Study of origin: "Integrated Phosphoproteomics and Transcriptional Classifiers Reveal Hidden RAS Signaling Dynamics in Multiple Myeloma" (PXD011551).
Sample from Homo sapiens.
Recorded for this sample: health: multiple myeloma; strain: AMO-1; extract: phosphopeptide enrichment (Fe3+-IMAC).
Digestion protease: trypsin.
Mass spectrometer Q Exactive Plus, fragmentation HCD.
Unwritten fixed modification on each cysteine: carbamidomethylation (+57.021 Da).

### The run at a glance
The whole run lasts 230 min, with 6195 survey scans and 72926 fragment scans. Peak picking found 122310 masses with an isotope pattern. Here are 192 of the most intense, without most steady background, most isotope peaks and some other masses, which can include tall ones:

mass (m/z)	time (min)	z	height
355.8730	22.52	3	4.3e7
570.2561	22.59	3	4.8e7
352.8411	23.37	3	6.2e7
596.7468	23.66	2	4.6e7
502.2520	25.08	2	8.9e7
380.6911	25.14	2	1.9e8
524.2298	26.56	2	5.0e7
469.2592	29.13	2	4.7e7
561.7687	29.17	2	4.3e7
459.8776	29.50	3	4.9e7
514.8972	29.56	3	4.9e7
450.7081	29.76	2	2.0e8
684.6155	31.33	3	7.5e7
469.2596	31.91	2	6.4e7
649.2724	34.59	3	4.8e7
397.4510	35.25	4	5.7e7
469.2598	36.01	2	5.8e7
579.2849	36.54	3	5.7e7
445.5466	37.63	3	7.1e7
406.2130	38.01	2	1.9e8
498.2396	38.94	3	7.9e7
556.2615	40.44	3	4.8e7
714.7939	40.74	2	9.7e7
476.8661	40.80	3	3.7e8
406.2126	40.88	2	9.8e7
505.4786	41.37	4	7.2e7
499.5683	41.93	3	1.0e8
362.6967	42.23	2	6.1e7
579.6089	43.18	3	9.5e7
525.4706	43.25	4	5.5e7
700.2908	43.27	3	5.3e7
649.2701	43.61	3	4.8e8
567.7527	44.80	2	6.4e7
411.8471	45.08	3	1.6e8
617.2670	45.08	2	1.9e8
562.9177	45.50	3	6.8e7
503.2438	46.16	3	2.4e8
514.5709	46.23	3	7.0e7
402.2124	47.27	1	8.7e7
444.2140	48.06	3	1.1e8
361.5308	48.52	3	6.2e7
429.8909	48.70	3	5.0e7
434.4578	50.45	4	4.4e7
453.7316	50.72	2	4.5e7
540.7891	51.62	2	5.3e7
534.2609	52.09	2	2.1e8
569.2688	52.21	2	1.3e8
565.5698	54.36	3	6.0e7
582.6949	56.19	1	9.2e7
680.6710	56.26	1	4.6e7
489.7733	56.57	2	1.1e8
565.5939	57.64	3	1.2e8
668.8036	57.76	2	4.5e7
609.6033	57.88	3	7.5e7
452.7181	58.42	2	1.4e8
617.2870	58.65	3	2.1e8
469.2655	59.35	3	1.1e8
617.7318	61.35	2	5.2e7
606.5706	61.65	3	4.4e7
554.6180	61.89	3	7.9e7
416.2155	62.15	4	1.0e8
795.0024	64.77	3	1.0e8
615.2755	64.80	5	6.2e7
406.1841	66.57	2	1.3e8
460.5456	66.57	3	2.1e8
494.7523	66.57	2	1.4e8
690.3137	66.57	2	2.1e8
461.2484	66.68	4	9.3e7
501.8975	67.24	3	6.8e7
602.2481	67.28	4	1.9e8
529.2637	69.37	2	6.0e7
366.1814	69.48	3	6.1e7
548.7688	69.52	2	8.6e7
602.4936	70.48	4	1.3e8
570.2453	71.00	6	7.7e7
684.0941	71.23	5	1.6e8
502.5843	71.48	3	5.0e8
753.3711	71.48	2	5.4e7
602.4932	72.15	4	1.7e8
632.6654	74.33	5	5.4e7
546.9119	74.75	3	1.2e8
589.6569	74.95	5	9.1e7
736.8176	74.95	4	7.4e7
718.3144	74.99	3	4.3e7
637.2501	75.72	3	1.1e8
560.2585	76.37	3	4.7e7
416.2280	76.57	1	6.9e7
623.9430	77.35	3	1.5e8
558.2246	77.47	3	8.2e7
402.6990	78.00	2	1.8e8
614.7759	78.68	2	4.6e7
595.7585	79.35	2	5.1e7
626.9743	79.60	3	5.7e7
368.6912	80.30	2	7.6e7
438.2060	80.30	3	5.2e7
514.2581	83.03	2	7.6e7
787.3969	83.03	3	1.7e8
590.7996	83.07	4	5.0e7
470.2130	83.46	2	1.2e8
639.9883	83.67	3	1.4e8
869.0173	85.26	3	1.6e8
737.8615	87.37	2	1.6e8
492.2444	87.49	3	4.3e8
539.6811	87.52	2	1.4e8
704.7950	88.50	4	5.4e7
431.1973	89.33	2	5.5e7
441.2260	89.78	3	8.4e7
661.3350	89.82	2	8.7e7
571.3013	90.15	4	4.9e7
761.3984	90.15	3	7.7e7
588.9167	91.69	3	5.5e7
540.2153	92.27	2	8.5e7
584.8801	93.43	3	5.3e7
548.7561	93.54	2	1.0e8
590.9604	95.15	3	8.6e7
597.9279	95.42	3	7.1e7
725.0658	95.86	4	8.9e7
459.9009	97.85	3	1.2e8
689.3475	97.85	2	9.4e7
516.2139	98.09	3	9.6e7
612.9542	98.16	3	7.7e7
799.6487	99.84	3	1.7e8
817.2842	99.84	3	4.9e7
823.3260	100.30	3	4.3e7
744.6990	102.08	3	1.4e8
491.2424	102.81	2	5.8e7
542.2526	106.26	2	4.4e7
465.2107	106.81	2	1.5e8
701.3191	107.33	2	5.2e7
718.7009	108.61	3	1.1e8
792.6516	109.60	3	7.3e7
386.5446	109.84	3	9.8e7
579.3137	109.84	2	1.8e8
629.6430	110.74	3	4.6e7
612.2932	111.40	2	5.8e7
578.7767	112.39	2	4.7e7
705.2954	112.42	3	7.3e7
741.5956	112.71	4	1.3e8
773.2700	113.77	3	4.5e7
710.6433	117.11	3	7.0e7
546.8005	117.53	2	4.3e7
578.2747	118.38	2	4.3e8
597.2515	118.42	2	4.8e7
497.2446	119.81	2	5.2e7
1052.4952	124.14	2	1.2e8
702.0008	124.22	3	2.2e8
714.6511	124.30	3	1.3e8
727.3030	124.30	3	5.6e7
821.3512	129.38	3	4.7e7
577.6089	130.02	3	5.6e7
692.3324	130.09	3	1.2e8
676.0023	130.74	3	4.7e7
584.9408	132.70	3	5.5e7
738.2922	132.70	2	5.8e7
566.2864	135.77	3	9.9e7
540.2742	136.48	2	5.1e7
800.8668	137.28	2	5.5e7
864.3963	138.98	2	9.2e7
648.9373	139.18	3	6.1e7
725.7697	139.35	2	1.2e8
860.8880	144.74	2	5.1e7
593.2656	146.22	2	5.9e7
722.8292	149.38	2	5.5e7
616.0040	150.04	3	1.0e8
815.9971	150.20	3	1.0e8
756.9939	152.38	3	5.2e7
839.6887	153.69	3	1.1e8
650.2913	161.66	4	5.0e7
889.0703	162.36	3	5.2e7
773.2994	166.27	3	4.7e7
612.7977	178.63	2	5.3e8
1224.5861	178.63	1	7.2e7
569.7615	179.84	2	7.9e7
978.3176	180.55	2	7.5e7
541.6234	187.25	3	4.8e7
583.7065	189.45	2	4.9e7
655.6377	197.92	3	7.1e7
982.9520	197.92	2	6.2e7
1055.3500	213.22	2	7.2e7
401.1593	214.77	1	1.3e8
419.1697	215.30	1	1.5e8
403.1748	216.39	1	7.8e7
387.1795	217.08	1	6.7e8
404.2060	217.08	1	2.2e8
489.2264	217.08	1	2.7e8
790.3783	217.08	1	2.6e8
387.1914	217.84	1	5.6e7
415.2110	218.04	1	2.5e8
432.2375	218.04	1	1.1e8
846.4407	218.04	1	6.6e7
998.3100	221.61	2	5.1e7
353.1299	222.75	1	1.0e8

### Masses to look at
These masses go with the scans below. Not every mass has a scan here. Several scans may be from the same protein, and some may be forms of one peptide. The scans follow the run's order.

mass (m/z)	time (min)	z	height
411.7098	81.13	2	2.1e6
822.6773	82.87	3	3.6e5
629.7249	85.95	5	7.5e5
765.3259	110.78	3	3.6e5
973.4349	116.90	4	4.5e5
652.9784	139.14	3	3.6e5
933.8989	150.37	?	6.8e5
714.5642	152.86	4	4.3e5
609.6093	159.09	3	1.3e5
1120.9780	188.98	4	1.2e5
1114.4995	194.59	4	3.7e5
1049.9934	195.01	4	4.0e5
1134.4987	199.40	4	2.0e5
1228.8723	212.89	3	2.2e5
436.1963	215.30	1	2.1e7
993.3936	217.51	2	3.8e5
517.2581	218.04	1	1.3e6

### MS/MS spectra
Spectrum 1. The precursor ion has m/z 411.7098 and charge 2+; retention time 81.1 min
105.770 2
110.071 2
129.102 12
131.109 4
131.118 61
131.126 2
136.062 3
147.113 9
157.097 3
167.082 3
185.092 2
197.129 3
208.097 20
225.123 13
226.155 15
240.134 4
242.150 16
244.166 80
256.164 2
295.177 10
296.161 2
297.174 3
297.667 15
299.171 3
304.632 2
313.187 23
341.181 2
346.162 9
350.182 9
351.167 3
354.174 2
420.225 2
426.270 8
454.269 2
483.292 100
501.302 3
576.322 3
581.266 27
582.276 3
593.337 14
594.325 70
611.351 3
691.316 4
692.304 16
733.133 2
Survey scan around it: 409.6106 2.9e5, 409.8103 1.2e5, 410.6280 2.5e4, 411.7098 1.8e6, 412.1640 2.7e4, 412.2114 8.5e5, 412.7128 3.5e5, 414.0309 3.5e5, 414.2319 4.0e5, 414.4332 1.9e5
Fragment ions:
147.11  y(1) +K
244.17  y(2) +P
581.27  y(5) +GIS[Phospho]
242.15  b(2) +LQ
299.17  b(3) +G
129.10  y(1)-H2O
226.16  y(2)-H2O
313.19  y(3)-H3PO4
426.27  y(4)-H3PO4
483.29  y(5)-H3PO4
611.35  y(6)-H3PO4
691.32  y(6)-H2O
692.30  y(6)-NH3
346.16  y(6)-H2O++
225.12  b(2)-NH3
Candidate: LQGIS[Phospho]PK - 0.99
Protein: Protein SSX2 (SSX2, Q16385)

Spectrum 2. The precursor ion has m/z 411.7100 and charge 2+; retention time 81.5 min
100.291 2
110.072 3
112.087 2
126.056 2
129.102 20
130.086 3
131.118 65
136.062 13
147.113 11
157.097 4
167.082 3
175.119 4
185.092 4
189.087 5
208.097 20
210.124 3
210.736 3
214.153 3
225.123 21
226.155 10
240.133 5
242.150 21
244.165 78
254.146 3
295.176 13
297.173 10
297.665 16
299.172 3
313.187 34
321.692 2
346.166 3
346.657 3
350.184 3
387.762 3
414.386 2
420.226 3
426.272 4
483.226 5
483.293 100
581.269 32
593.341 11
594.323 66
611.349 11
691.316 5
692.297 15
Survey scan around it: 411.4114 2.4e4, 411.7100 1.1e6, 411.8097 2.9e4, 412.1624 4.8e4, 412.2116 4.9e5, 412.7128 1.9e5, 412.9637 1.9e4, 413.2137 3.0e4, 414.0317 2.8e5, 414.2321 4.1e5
The same precursor as scan 1 and at about the same time. Recurring here: that scan's b(2), b(3), y(1), y(2) and y(5).
Fragment ions:
147.11  y(1) +K
244.17  y(2) +P
581.27  y(5) +GIS[Phospho]
242.15  b(2) +LQ
299.17  b(3) +G
129.10  y(1)-H2O
130.09  y(1)-NH3
226.16  y(2)-H2O
313.19  y(3)-H3PO4
426.27  y(4)-H3PO4
483.29  y(5)-H3PO4
611.35  y(6)-H3PO4
691.32  y(6)-H2O
692.30  y(6)-NH3
346.17  y(6)-H2O++
346.66  y(6)-NH3++
225.12  b(2)-NH3
214.15  a(2)
Candidate: LQGIS[Phospho]PK - 0.99
Protein: Protein SSX2 (SSX2, Q16385)

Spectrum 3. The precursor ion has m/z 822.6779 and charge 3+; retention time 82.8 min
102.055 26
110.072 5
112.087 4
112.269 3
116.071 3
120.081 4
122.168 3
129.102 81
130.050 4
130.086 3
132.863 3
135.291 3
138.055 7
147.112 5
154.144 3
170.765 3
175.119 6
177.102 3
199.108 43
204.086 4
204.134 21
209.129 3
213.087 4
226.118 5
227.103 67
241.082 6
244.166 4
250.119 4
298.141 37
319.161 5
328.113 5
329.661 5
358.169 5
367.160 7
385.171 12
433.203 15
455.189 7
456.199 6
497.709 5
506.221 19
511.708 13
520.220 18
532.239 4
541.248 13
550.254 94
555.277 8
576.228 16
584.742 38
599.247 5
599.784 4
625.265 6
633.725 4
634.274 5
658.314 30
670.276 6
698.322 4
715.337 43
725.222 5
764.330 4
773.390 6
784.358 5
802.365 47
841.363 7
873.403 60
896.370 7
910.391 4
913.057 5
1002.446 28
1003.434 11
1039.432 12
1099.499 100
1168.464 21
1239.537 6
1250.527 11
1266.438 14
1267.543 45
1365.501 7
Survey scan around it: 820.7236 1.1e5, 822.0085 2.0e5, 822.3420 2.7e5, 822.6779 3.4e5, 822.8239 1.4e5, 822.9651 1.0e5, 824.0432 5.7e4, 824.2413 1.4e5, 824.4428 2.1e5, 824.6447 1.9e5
Fragment ions:
147.11  y(1) +K
204.13  y(2) +G
319.16  y(3) +D
433.20  y(4) +N
658.31  y(6) +PQ
329.66  y(6)++
715.34  y(7) +G
358.17  y(7)++
802.37  y(8) +S
873.40  y(9) +A
1002.45  y(10) +E
1099.50  y(11) +P
550.25  y(11)++
599.78  y(12)++ +V
1168.46  y(22)++
555.28  b(5)
841.36  b(8) +GND
1266.44  b(11) +S[Phospho]EE
633.73  b(11)++
1365.50  b(12) +V
129.10  y(1)-H2O
130.09  y(1)-NH3
784.36  y(8)-H2O
541.25  y(11)-H2O++
209.13  b(2)-NH3
298.14  b(6)-NH3++
910.39  b(9)-H3PO4
1039.43  b(10)-H3PO4
520.22  b(10)-H3PO4++
584.74  b(11)-H3PO4++
1267.54  b(12)-H3PO4
634.27  b(12)-H3PO4++
199.11  int(PE-CO)
226.12  int(PQ)
227.10  int(PE)
385.17  int(PEAS)
455.19  int(PQND)
102.06  immonium E
Candidate: KPAEEGNDS[Phospho]EEVPEASGPQNDGK selected as M+2 - 0.99
Protein: Protein SSX2 (SSX2, Q16385)

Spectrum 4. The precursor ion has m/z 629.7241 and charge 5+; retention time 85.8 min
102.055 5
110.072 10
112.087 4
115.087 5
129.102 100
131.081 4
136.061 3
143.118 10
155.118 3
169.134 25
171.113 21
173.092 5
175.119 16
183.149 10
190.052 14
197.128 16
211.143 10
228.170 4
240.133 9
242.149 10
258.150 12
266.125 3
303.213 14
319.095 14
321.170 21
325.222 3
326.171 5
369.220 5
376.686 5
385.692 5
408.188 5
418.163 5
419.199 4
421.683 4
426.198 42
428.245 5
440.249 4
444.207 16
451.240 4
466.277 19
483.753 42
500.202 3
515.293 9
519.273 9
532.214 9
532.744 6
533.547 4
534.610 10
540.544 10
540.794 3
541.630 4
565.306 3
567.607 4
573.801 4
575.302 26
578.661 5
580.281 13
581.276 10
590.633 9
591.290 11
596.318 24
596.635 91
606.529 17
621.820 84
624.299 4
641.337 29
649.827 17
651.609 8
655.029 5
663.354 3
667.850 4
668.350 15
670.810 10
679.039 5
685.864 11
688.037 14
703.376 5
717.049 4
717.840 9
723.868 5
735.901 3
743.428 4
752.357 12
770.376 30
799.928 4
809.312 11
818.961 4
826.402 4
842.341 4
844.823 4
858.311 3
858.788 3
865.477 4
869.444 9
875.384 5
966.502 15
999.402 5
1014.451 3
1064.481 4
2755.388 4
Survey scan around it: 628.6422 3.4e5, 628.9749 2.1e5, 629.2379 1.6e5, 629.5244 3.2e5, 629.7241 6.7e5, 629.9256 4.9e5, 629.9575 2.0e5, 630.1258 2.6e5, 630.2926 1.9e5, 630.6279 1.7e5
Fragment ions:
303.21  y(2) +RK
515.29  y(4) +PD
258.15  y(4)++
1064.48  y(9)
532.74  y(9)++
752.36  y(14)++
444.21  b(4)
770.38  b(7) +PTQ
385.69  b(7)++
129.10  y(1)-H2O
641.34  y(6)-H3PO4
321.17  y(6)-H3PO4++
869.44  y(8)-H3PO4
966.50  y(9)-H3PO4
483.75  y(9)-H3PO4++
519.27  y(10)-H3PO4++
703.38  y(14)-H3PO4++
865.48  y(17)-H3PO4++
426.20  b(4)-H2O
624.30  b(6)-H2O
376.69  b(7)-H2O++
649.83  b(12)-H2O++
102.06  a(1)
173.09  a(2)
240.13  int(AAP)
325.22  int(PVK)
326.17  int(PVE)
440.25  int(PLSAA)
110.07  immonium H
112.09  immonium R-NH3
Candidate: EAKDPTQKPSPHPVKPLSAAPVEGS[Phospho]PDRK selected as M+1 - 0.70 / EAKDPTQ[Deamidated]KPSPHPVKPLSAAPVEGS[Phospho]PDRK - 0.15
Protein: Rab11 family-interacting protein 5 (RAB11FIP5, Q9BXF6)

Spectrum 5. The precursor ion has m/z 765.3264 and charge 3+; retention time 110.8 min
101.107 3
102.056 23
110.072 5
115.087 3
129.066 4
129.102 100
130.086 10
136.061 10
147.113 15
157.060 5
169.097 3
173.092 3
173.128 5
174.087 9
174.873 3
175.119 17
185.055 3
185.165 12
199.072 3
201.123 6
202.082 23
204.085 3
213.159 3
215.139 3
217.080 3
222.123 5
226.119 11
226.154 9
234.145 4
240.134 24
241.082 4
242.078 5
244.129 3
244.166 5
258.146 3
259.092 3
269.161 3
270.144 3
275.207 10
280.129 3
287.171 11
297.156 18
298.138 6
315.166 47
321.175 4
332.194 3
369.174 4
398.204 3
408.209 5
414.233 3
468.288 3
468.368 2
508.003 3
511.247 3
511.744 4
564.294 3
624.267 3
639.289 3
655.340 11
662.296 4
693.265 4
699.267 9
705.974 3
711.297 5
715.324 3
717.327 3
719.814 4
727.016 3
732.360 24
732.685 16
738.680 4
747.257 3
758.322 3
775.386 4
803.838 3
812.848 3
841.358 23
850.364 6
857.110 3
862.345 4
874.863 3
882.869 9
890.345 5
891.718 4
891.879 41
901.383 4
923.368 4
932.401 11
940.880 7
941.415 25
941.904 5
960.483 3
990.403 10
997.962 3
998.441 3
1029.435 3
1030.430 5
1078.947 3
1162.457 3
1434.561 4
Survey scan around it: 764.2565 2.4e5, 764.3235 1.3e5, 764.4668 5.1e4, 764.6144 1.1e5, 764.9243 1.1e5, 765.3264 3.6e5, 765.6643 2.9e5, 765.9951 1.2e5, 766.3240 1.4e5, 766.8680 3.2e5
Fragment ions:
147.11  y(1) +K
234.15  y(2) +S
321.18  y(3) +S
408.21  y(4) +S
639.29  y(7) +SGS
890.35  y(17)++
990.40  y(19)++ +VT
202.08  b(2) +NS
315.17  b(3) +L
414.23  b(4) +V
129.10  y(1)-H2O
130.09  y(1)-NH3
662.30  y(13)-H3PO4++
719.81  y(14)-H3PO4++
812.85  y(16)-H3PO4++
841.36  y(17)-H3PO4++
891.88  y(18)-H3PO4++
941.42  y(19)-H3PO4++
997.96  y(20)-H3PO4++
185.06  b(2)-NH3
297.16  b(3)-H2O
298.14  b(3)-NH3
174.09  a(2)
287.17  a(3)
240.13  int(VTG-H2O)
258.15  int(VTG)
101.11  immonium K
102.06  immonium E
Candidate: NSLVTGGEDDRMS[Phospho]VNSGSSSSK - 0.70 / NSLVTGGEDDRMSVNS[Phospho]GSSSSK - 0.20 / NSLVTGGEDDRMSVNSGS[Phospho]SSSK - 0.10
Protein: Cohesin subunit SA-1 (STAG1, Q8WVM7)

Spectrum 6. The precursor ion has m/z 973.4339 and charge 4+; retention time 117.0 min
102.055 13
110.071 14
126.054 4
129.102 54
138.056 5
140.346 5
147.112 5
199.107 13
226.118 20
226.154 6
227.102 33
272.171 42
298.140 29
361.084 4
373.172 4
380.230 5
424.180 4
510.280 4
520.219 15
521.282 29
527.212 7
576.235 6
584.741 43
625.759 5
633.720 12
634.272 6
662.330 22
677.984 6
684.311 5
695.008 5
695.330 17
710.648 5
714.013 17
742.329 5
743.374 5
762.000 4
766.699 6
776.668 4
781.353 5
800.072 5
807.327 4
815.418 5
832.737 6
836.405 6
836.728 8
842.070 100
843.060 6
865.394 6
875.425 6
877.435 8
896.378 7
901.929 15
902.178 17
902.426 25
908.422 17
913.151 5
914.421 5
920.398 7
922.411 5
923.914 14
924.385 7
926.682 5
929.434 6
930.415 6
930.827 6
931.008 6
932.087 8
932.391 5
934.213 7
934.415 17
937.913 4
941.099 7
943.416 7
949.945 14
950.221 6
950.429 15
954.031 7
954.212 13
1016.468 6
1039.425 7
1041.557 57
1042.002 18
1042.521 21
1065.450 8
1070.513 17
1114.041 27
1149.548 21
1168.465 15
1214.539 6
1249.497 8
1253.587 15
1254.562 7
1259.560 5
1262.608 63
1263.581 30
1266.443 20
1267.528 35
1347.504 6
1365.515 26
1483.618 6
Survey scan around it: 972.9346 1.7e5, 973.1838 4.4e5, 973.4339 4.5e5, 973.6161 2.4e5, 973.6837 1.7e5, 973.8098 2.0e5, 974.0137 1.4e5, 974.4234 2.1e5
Fragment ions:
147.11  y(1) +K
662.33  y(6)
1041.56  y(10)
521.28  y(10)++
1042.00  y(19)++
695.01  y(19)+++
1070.51  y(20)++ +G
714.01  y(20)+++
1114.04  y(21)++ +S
1149.55  y(22)++ +A
766.70  y(22)+++
1262.61  y(24)++ +PE
842.07  y(24)+++
226.15  b(2) +KP
1266.44  b(11)
633.72  b(11)++
1365.52  b(12) +V
129.10  y(1)-H2O
1253.59  y(24)-H2O++
298.14  b(6)-NH3++
1039.43  b(10)-H3PO4
520.22  b(10)-H3PO4++
1168.47  b(11)-H3PO4
584.74  b(11)-H3PO4++
1267.53  b(12)-H3PO4
1347.50  b(12)-H2O
634.27  b(12)-H3PO4++
199.11  int(PT)
226.12  int(PQ)
227.10  int(PE)
380.23  int(PPGK)
102.06  immonium E
Candidate: KPAEEGNDS[Phospho]EEVPEASGPQNDGKELCPPGKPTTSEK selected as M+2 - 0.90
Protein: Protein SSX2 (SSX2, Q16385)

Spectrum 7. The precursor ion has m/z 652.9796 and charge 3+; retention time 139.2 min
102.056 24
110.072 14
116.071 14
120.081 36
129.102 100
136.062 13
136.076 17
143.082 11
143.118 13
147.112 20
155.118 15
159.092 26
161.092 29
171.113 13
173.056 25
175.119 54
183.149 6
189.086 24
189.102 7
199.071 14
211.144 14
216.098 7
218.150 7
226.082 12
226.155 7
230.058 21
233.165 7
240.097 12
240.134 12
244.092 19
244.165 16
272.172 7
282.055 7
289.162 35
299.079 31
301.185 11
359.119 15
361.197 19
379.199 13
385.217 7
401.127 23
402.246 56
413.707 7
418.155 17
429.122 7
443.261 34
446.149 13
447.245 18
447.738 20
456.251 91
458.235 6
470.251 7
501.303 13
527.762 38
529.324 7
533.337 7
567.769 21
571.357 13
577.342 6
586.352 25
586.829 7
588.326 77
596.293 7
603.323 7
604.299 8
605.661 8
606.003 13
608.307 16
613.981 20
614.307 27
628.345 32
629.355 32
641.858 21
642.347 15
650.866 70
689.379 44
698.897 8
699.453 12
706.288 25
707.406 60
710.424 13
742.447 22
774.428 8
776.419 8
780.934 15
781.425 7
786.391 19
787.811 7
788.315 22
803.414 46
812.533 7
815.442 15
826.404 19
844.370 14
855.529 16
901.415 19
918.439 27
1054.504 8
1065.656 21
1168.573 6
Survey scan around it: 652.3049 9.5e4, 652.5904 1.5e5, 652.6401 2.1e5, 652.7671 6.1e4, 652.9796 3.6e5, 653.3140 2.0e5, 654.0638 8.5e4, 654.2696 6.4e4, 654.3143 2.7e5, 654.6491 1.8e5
Fragment ions:
175.12  y(1) +R
289.16  y(2) +N
402.25  y(3) +L
588.33  y(4) +W
689.38  y(5) +T
803.41  y(6) +N
918.44  y(7) +D
628.35  b(5)
379.20  b(6)++ +E
385.22  y(3)-NH3
786.39  y(6)-NH3
901.42  y(7)-NH3
826.40  b(7)-H3PO4
413.71  b(7)-H3PO4++
470.25  b(8)-H3PO4++
1054.50  b(9)-H3PO4
527.76  b(9)-H3PO4++
1168.57  b(10)-H3PO4
102.06  immonium E
159.09  immonium W
Candidate: KRVEDES[Phospho]LDNTWLNR selected as M+2 - 0.90
Protein: Cohesin subunit SA-1 (STAG1, Q8WVM7)

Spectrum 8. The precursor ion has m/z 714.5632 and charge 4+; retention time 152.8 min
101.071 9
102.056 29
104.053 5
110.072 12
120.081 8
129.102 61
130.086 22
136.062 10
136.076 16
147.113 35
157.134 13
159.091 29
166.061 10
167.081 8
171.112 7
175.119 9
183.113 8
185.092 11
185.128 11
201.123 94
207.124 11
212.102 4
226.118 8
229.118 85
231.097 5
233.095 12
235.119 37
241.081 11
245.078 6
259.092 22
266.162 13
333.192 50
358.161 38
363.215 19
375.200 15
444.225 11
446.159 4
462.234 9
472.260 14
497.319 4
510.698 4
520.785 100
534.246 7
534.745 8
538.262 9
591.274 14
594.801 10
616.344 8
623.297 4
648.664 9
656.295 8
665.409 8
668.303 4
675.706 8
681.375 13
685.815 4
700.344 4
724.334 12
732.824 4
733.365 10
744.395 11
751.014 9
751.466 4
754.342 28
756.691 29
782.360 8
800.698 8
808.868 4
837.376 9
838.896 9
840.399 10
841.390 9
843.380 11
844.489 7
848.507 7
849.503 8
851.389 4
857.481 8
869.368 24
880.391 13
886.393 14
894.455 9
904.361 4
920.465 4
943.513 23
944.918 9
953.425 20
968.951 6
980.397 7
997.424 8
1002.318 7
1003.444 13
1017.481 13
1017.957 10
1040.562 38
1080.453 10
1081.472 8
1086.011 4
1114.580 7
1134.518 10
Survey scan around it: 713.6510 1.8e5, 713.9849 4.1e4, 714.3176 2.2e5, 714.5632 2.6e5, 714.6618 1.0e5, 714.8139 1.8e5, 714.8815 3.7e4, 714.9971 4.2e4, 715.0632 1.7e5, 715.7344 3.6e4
Fragment ions:
147.11  y(1) +K
333.19  y(2) +W
462.23  y(3) +E
591.27  y(4) +E
754.34  y(5) +Y
869.37  y(6) +D
997.42  y(7) +Q
229.12  b(2) +VE
358.16  b(3) +E
782.36  b(13)++
838.90  b(14)++ +L
129.10  y(1)-H2O
130.09  y(1)-NH3
444.23  y(3)-H2O
980.40  y(7)-NH3
1080.45  y(8)-H3PO4
953.43  y(15)-H3PO4++
1017.48  y(16)-H3PO4++
1086.01  y(17)-H3PO4++
201.12  a(2)
363.22  int(PHK)
101.07  immonium Q
102.06  immonium E
104.05  immonium M
110.07  immonium H
136.08  immonium Y
159.09  immonium W
Candidate: VEEMPHKPQKDEDLT[Phospho]QDYEEWK selected as M+1 - 0.99
Protein: Origin recognition complex subunit 6 (ORC6, Q9Y5N6)

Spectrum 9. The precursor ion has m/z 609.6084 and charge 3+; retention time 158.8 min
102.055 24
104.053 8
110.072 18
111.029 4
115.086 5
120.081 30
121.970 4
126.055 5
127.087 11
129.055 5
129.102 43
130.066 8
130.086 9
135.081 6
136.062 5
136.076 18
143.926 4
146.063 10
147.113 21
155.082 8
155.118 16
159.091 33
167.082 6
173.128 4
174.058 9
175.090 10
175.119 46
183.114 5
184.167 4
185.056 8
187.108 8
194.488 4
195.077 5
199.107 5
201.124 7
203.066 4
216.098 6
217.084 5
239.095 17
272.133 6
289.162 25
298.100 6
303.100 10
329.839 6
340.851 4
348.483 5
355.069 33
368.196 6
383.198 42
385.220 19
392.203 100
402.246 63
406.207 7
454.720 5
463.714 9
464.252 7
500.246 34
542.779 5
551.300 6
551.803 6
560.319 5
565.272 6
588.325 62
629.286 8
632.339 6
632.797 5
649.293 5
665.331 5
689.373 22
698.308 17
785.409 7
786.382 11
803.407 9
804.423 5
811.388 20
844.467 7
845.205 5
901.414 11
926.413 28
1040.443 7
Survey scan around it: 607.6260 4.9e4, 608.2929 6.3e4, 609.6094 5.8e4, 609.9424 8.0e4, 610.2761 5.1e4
Fragment ions:
175.12  y(1) +R
289.16  y(2) +N
402.25  y(3) +L
588.33  y(4) +W
689.37  y(5) +T
385.22  b(3) +RVE
500.25  b(4) +D
629.29  b(5) +E
272.13  y(2)-NH3
785.41  y(6)-H2O
786.38  y(6)-NH3
901.41  y(7)-NH3
120.08  b(2)-NH3++
368.20  b(3)-NH3
698.31  b(6)-H3PO4
811.39  b(7)-H3PO4
926.41  b(8)-H3PO4
463.71  b(8)-H3PO4++
216.10  int(NT)
102.06  immonium E
159.09  immonium W
Candidate: RVEDES[Phospho]LDNTWLNR - 0.99
Protein: Cohesin subunit SA-1 (STAG1, Q8WVM7)

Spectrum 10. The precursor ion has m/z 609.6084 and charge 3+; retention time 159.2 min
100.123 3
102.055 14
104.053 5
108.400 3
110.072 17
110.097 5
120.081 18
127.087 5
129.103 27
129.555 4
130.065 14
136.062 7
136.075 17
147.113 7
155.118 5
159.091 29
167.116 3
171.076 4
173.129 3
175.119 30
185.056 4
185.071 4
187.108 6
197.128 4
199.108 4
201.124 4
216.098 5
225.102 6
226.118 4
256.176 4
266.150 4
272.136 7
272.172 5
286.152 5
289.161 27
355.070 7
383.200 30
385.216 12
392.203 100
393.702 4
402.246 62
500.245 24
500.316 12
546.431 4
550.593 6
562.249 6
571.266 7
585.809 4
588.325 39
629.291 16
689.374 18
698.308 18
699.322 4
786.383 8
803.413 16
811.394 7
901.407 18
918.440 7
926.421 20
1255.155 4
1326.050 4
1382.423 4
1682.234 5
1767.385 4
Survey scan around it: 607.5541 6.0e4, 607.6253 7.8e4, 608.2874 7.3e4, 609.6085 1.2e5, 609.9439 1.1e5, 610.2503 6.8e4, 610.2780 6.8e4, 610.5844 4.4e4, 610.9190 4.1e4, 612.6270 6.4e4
Same precursor as scan 9 and at about the same time. Shared peaks include scan 9's b(3), b(4), b(5), y(1), y(2), y(3), y(4) and y(5).
Fragment ions:
175.12  y(1) +R
289.16  y(2) +N
402.25  y(3) +L
588.33  y(4) +W
689.37  y(5) +T
803.41  y(6) +N
918.44  y(7) +D
256.18  b(2) +RV
385.22  b(3) +E
500.25  b(4) +D
629.29  b(5) +E
272.14  y(2)-NH3
286.15  y(4)-NH3++
786.38  y(6)-NH3
393.70  y(6)-NH3++
901.41  y(7)-NH3
120.08  b(2)-NH3++
698.31  b(6)-H3PO4
811.39  b(7)-H3PO4
926.42  b(8)-H3PO4
571.27  b(10)-H3PO4++
216.10  int(NT)
102.06  immonium E
159.09  immonium W
Candidate: RVEDES[Phospho]LDNTWLNR - 0.99
Protein: Cohesin subunit SA-1 (STAG1, Q8WVM7)

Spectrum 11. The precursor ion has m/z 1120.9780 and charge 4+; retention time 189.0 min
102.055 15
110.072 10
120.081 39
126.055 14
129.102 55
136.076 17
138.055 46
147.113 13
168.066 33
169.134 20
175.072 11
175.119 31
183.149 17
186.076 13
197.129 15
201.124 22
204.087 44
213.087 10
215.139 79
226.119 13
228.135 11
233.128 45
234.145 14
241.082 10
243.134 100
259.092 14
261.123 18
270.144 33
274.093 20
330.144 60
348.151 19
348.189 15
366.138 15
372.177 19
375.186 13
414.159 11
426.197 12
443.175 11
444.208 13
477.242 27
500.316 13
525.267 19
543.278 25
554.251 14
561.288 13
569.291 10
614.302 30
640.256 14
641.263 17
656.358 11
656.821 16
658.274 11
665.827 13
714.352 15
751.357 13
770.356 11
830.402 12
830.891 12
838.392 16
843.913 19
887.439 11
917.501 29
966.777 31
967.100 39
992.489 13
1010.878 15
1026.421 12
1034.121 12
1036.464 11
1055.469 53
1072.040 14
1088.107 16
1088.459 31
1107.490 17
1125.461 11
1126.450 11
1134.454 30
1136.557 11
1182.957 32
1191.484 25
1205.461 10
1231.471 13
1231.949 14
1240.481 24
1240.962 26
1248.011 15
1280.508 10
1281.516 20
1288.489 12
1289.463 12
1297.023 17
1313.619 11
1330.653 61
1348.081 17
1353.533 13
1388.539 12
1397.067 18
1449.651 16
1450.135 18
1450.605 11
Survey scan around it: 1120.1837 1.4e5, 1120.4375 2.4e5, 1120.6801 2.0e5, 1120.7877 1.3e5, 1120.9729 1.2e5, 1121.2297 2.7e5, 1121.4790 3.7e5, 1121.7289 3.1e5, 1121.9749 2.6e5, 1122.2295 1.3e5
Fragment ions:
175.12  y(1) +R
477.24  y(4) +STN
614.30  y(5) +H
751.36  y(6) +H
838.39  y(7) +S
1134.45  y(9) +S[Phospho]E
1205.46  y(10) +A
1231.95  y(21)++
1289.46  y(22)++ +D
175.07  b(2) +SS
375.19  b(4) +IS
561.29  b(6) +SV
917.50  b(9) +LKD
1330.65  b(13)
665.83  b(13)++
714.35  b(14)++ +P
1036.46  y(9)-H3PO4
1107.49  y(10)-H3PO4
554.25  y(10)-H3PO4++
1010.88  y(18)-H3PO4++
1182.96  y(21)-H3PO4++
1240.48  y(22)-H3PO4++
1297.02  y(23)-H3PO4++
1353.53  y(24)-H3PO4++
1397.07  y(25)-H3PO4++
270.14  b(3)-H2O
444.21  b(5)-H2O
543.28  b(6)-H2O
656.36  b(7)-H2O
1313.62  b(13)-NH3
656.82  b(13)-H2O++
830.40  b(16)-H2O++
830.89  b(16)-NH3++
887.44  b(17)-NH3++
414.16  int(PDSN)
102.06  immonium E
110.07  immonium H
136.08  immonium Y
Candidate: SSISSVLKDPDSNPYSLLDNTES[Phospho]DQTADTDAS[Phospho]ESHHSTNR - 0.40 / SSISSVLKDPDSNPYSLLDNTESDQT[Phospho]ADTDAS[Phospho]ESHHSTNR - 0.25 / SSISSVLKDPDSNPYSLLDNTESDQTADT[Phospho]DAS[Phospho]ESHHSTNR - 0.15
Protein: RNA-binding protein FXR1 (FXR1, P51114)

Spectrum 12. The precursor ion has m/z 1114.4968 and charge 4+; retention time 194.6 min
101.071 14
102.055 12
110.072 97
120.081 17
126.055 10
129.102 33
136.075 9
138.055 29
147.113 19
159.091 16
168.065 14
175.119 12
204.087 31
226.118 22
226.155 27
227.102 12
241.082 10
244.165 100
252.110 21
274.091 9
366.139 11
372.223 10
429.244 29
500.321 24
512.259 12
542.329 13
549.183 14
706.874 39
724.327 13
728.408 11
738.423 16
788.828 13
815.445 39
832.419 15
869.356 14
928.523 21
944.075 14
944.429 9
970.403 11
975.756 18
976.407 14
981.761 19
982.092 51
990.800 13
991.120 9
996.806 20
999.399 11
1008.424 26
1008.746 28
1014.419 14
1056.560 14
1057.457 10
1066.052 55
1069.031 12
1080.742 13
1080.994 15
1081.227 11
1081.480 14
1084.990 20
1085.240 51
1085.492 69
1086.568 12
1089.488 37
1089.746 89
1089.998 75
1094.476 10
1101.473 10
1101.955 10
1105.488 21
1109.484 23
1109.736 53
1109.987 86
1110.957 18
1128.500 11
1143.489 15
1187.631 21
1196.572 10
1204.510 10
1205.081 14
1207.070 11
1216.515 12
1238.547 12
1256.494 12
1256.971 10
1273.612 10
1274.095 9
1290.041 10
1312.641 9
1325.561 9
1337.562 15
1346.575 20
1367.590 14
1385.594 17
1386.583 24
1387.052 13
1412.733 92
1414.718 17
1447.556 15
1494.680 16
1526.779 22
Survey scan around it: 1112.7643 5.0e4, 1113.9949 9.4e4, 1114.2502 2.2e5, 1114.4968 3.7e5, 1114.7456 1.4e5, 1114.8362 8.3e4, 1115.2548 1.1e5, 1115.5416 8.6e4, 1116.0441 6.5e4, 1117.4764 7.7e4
Fragment ions:
147.11  y(1) +K
244.17  y(2) +P
372.22  y(3) +Q
429.24  y(4) +G
542.33  y(5) +L
728.41  y(6) +W
815.45  y(7) +S
928.52  y(8) +I
1187.63  y(10) +MQ
1412.73  y(12) +PQ
706.87  y(12)++
1526.78  y(13) +N
832.42  y(14)++ +H
1205.08  y(21)++
1273.61  y(22)++ +H
1494.68  y(26)++
996.81  y(26)+++
976.41  b(25)+++
1014.42  b(26)+++ +N
129.10  y(1)-H2O
226.16  y(2)-H2O
1196.57  y(21)-NH3++
549.18  b(4)-H2O
869.36  b(8)-H3PO4
1238.55  b(11)-H3PO4
1367.59  b(12)-H3PO4
1447.56  b(12)-H2O
1216.52  b(22)-H3PO4++
1256.49  b(22)-H2O++
1256.97  b(22)-NH3++
1290.04  b(23)-H3PO4++
1346.58  b(24)-H3PO4++
1386.58  b(24)-H2O++
1387.05  b(24)-NH3++
102.06  a(1)
1089.49  p-H3PO4++++
1109.48  p-H2O++++
1109.74  p-NH3++++
226.12  int(PQ)
227.10  int(EP)
252.11  int(HN)
512.26  int(FLHN)
101.07  immonium Q
110.07  immonium H
120.08  immonium F
159.09  immonium W
1089.75  p-H3PO4++++ 13C
1090.00  p-H3PO4++++ 13C2
1109.99  p-NH3++++ 13C
Candidate: ENS[Phospho]RPMGDQIQEPESEHGSEPDFLHNPQMQISWLGQPK selected as M+2 - 0.98
Protein: Cohesin subunit SA-1 (STAG1, Q8WVM7)

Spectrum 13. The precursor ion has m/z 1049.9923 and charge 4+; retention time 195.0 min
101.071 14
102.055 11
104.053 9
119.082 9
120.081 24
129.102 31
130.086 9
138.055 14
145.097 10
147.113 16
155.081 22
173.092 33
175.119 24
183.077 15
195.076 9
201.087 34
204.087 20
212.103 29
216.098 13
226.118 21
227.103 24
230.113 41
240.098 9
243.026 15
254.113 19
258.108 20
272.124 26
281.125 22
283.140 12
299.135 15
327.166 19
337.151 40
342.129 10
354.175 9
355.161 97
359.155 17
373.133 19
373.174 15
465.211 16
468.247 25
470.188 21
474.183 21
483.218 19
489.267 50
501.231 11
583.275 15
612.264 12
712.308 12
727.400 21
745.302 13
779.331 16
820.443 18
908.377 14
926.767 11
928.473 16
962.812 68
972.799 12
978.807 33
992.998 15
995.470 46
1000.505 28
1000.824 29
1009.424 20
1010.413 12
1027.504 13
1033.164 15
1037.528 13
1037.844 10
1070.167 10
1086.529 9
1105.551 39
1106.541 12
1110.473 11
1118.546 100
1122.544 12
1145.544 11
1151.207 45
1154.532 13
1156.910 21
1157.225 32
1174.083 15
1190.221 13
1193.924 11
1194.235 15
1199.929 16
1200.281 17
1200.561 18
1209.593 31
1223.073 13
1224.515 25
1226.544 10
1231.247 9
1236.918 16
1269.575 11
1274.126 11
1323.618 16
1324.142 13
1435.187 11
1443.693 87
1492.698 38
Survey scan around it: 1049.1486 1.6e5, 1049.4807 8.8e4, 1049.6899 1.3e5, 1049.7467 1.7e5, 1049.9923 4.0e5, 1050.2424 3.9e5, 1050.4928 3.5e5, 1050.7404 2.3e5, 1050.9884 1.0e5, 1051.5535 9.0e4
Fragment ions: none
Candidate: none found

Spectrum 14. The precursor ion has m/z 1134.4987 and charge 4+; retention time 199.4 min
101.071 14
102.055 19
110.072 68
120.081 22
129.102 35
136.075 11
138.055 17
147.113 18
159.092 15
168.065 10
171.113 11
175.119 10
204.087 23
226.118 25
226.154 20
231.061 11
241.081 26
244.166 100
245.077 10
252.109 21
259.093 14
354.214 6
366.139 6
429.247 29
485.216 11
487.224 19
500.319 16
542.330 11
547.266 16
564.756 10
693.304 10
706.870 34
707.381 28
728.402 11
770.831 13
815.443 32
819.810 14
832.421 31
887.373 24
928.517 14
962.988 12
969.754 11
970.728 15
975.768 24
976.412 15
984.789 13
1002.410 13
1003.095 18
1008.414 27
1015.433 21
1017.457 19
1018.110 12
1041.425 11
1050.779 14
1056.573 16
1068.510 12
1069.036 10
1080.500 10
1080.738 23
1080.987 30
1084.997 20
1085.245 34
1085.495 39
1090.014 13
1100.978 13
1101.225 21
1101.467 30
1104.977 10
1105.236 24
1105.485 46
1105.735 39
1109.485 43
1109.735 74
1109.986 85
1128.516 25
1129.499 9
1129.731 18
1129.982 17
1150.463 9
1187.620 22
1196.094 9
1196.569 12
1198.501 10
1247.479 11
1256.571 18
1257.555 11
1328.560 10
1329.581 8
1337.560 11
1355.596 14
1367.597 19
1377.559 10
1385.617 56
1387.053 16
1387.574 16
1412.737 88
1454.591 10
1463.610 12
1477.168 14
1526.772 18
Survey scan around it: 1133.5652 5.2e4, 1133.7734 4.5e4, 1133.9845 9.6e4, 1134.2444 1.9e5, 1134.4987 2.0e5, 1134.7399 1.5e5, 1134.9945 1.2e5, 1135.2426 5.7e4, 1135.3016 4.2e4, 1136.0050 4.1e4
Fragment ions:
147.11  y(1) +K
244.17  y(2) +P
429.25  y(4) +GQ
542.33  y(5) +L
728.40  y(6) +W
815.44  y(7) +S
928.52  y(8) +I
1056.57  y(9) +Q
1187.62  y(10) +M
1412.74  y(12) +PQ
706.87  y(12)++
1526.77  y(13) +N
832.42  y(14)++ +H
487.22  b(4)
887.37  b(8)
1015.43  b(9) +Q
1128.52  b(10) +I
564.76  b(10)++
1256.57  b(11) +Q
1385.62  b(12) +E
693.30  b(12)++
129.10  y(1)-H2O
226.15  y(2)-H2O
354.21  y(3)-H2O
1196.09  y(21)-H3PO4++
1477.17  y(25)-H3PO4++
1367.60  b(12)-H2O
1002.41  b(18)-H3PO4++
1150.46  b(20)-H3PO4++
102.06  a(1)
1109.49  p-H3PO4++++
1129.50  p-H2O++++
1129.73  p-NH3++++
171.11  int(LG)
226.12  int(PQ)
252.11  int(HN)
485.22  int(PQMQ)
101.07  immonium Q
110.07  immonium H
120.08  immonium F
159.09  immonium W
1109.74  p-H3PO4++++ 13C
1109.99  p-H3PO4++++ 13C2
1129.98  p-NH3++++ 13C
Candidate: ENSRPMGDQIQEPES[Phospho]EHGS[Phospho]EPDFLHNPQMQISWLGQPK selected as M+2 - 0.80 / ENSRPMGDQIQEPES[Phospho]EHGS[Phospho]EPDFLHN[Deamidated]PQMQISWLGQPK selected as M+1 - 0.10
Protein: Cohesin subunit SA-1 (STAG1, Q8WVM7)

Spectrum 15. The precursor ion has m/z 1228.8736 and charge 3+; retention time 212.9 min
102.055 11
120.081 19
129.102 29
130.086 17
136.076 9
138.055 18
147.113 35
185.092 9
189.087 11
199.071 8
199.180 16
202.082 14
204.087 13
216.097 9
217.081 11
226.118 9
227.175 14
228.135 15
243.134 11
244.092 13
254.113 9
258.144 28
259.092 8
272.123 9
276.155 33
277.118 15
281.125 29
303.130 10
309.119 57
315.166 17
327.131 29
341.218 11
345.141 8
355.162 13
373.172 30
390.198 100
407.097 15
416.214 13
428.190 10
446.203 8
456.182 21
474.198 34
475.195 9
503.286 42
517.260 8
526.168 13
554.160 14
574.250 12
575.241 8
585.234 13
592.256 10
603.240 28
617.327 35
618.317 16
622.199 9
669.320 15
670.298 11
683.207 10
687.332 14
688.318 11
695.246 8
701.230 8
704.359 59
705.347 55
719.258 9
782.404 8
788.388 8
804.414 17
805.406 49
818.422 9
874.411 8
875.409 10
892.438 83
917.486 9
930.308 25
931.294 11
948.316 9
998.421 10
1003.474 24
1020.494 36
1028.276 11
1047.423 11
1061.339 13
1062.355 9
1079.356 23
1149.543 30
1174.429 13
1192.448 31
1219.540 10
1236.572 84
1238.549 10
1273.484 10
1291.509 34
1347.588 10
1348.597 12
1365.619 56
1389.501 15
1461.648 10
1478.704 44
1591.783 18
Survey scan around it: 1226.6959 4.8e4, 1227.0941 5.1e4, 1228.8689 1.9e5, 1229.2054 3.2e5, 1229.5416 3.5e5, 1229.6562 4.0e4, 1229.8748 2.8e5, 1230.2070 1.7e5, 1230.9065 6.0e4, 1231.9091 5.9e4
Fragment ions:
147.11  y(1) +K
276.16  y(2) +E
390.20  y(3) +N
503.29  y(4) +L
617.33  y(5) +N
704.36  y(6) +S
805.41  y(7) +T
892.44  y(8) +S
1020.49  y(9) +Q
1149.54  y(10) +E
1236.57  y(11) +S
1365.62  y(12) +E
1478.70  y(13) +L
1591.78  y(14) +L
1389.50  b(12)
129.10  y(1)-H2O
130.09  y(1)-NH3
258.14  y(2)-H2O
373.17  y(3)-NH3
687.33  y(6)-NH3
788.39  y(7)-NH3
875.41  y(8)-NH3
1003.47  y(9)-NH3
1219.54  y(11)-NH3
1347.59  y(12)-H2O
1348.60  y(12)-NH3
327.13  b(4)-H3PO4
407.10  b(4)-H2O
474.20  b(5)-H3PO4
554.16  b(5)-H2O
603.24  b(6)-H3PO4
683.21  b(6)-H2O
948.32  b(9)-H3PO4
1028.28  b(9)-H2O
1079.36  b(10)-H3PO4
1192.45  b(11)-H3PO4
1291.51  b(12)-H3PO4
102.06  a(1)
189.09  int(ST)
199.07  int(ES-H2O)
199.18  int(LL-CO)
202.08  int(SN)
216.10  int(QS)
217.08  int(ES)
227.18  int(LL)
228.14  int(NL)
243.13  int(LE)
244.09  int(NE)
277.12  int(FE)
303.13  int(TSN)
315.17  int(SNL)
341.22  int(NLL)
345.14  int(SEQ)
416.21  int(TSNL)
120.08  immonium F
Candidate: EGS[Phospho]AFEDDDMLVSTTTSNLLLESEQSTSNLNEK - 0.95
Protein: Double-strand-break repair protein rad21 homolog (RAD21, O60216)

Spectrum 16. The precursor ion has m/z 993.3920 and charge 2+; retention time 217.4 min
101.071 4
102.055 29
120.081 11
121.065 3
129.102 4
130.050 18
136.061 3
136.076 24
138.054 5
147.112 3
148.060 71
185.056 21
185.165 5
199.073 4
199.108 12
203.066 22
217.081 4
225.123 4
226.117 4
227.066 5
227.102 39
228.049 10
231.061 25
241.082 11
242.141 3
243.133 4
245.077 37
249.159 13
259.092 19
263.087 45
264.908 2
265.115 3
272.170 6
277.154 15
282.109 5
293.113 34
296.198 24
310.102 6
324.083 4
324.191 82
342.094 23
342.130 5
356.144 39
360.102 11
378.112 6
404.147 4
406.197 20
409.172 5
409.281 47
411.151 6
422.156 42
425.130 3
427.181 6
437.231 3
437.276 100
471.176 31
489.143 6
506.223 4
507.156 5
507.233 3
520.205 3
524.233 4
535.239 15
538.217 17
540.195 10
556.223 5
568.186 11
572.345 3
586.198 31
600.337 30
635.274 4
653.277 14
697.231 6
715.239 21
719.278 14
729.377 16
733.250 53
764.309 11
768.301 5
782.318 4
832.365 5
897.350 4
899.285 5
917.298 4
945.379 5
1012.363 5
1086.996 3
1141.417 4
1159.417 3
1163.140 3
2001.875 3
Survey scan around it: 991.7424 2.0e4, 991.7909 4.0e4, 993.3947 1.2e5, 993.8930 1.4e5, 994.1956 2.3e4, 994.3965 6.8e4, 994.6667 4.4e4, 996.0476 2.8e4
Fragment ions:
148.06  y(1) +E
263.09  y(2) +D
378.11  y(3) +D
507.16  y(4) +E
733.25  y(6) +PE
225.12  b(2) +[Gln->pyro-Glu]-QL
324.19  b(3) +V
437.28  b(4) +I
600.34  b(5) +Y
729.38  b(6) +E
130.05  y(1)-H2O
245.08  y(2)-H2O
360.10  y(3)-H2O
489.14  y(4)-H2O
715.24  y(6)-H2O
917.30  y(8)-H3PO4
1159.42  y(10)-H3PO4
296.20  a(3)
409.28  a(4)
572.35  a(5)
199.11  int(PE-CO)
203.07  int(DD-CO)
227.10  int(PE)
231.06  int(DD)
241.08  int(EE-H2O)
243.13  int(EI)
249.16  int(IY-CO)
259.09  int(EE)
277.15  int(IY)
293.11  int(YE)
342.13  int(DPE)
356.14  int(PEE)
404.15  int(YEE-H2O)
406.20  int(IYE)
422.16  int(YEE)
535.24  int(IYEE)
586.20  int(PEEDD)
101.07  immonium Q
102.06  immonium E
136.08  immonium Y
Candidate: [Gln->pyro-Glu]-QLVIYEEIS[Phospho]DPEEDDE - 0.99
Protein: Protein SSX2 (SSX2, Q16385) (or a close relative)

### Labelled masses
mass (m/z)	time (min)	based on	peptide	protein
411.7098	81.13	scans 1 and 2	LQGIS[Phospho]PK	SSX2
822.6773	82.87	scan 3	KPAEEGNDS[Phospho]EEVPEASGPQNDGK selected as M+2	SSX2
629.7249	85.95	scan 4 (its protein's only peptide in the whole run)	EAKDPTQKPSPHPVKPLSAAPVEGS[Phospho]PDRK selected as M+1 (uncertain)	RAB11FIP5 (rests on one peptide)
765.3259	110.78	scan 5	NSLVTGGEDDRMS[Phospho]VNSGSSSSK (site uncertain)	STAG1
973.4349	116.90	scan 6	KPAEEGNDS[Phospho]EEVPEASGPQNDGKELCPPGKPTTSEK selected as M+2	SSX2
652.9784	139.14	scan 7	KRVEDES[Phospho]LDNTWLNR selected as M+2	STAG1
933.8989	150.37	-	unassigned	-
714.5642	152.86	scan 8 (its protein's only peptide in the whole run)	VEEMPHKPQKDEDLT[Phospho]QDYEEWK selected as M+1	ORC6 (rests on one peptide)
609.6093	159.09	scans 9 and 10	RVEDES[Phospho]LDNTWLNR	STAG1
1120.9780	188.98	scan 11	SSISSVLKDPDSNPYSLLDNTES[Phospho]DQTADTDAS[Phospho]ESHHSTNR (site uncertain)	FXR1
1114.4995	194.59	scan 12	ENS[Phospho]RPMGDQIQEPESEHGSEPDFLHNPQMQISWLGQPK selected as M+2	STAG1
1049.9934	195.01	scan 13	unassigned	-
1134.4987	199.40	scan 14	ENSRPMGDQIQEPES[Phospho]EHGS[Phospho]EPDFLHNPQMQISWLGQPK selected as M+2 (uncertain)	STAG1
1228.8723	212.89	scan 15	EGS[Phospho]AFEDDDMLVSTTTSNLLLESEQSTSNLNEK	RAD21
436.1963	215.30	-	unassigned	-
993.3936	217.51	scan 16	[Gln->pyro-Glu]-QLVIYEEIS[Phospho]DPEEDDE	SSX2 (or a close relative)
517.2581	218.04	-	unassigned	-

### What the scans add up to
- Scans 1, 2, 3, 6 and 16: 4 peptides of Protein SSX2 (SSX2, Q16385). These scans cover residues 104-110, 115-150 and 173-188 of its 188 residues. 1 of the peptides could also come from a close relative.
- Scans 5, 7, 9, 10, 12 and 14: 4 peptides of Cohesin subunit SA-1 (STAG1, Q8WVM7). These scans cover residues 1050-1071, 1087-1101 and 1124-1161 of its 1258 residues.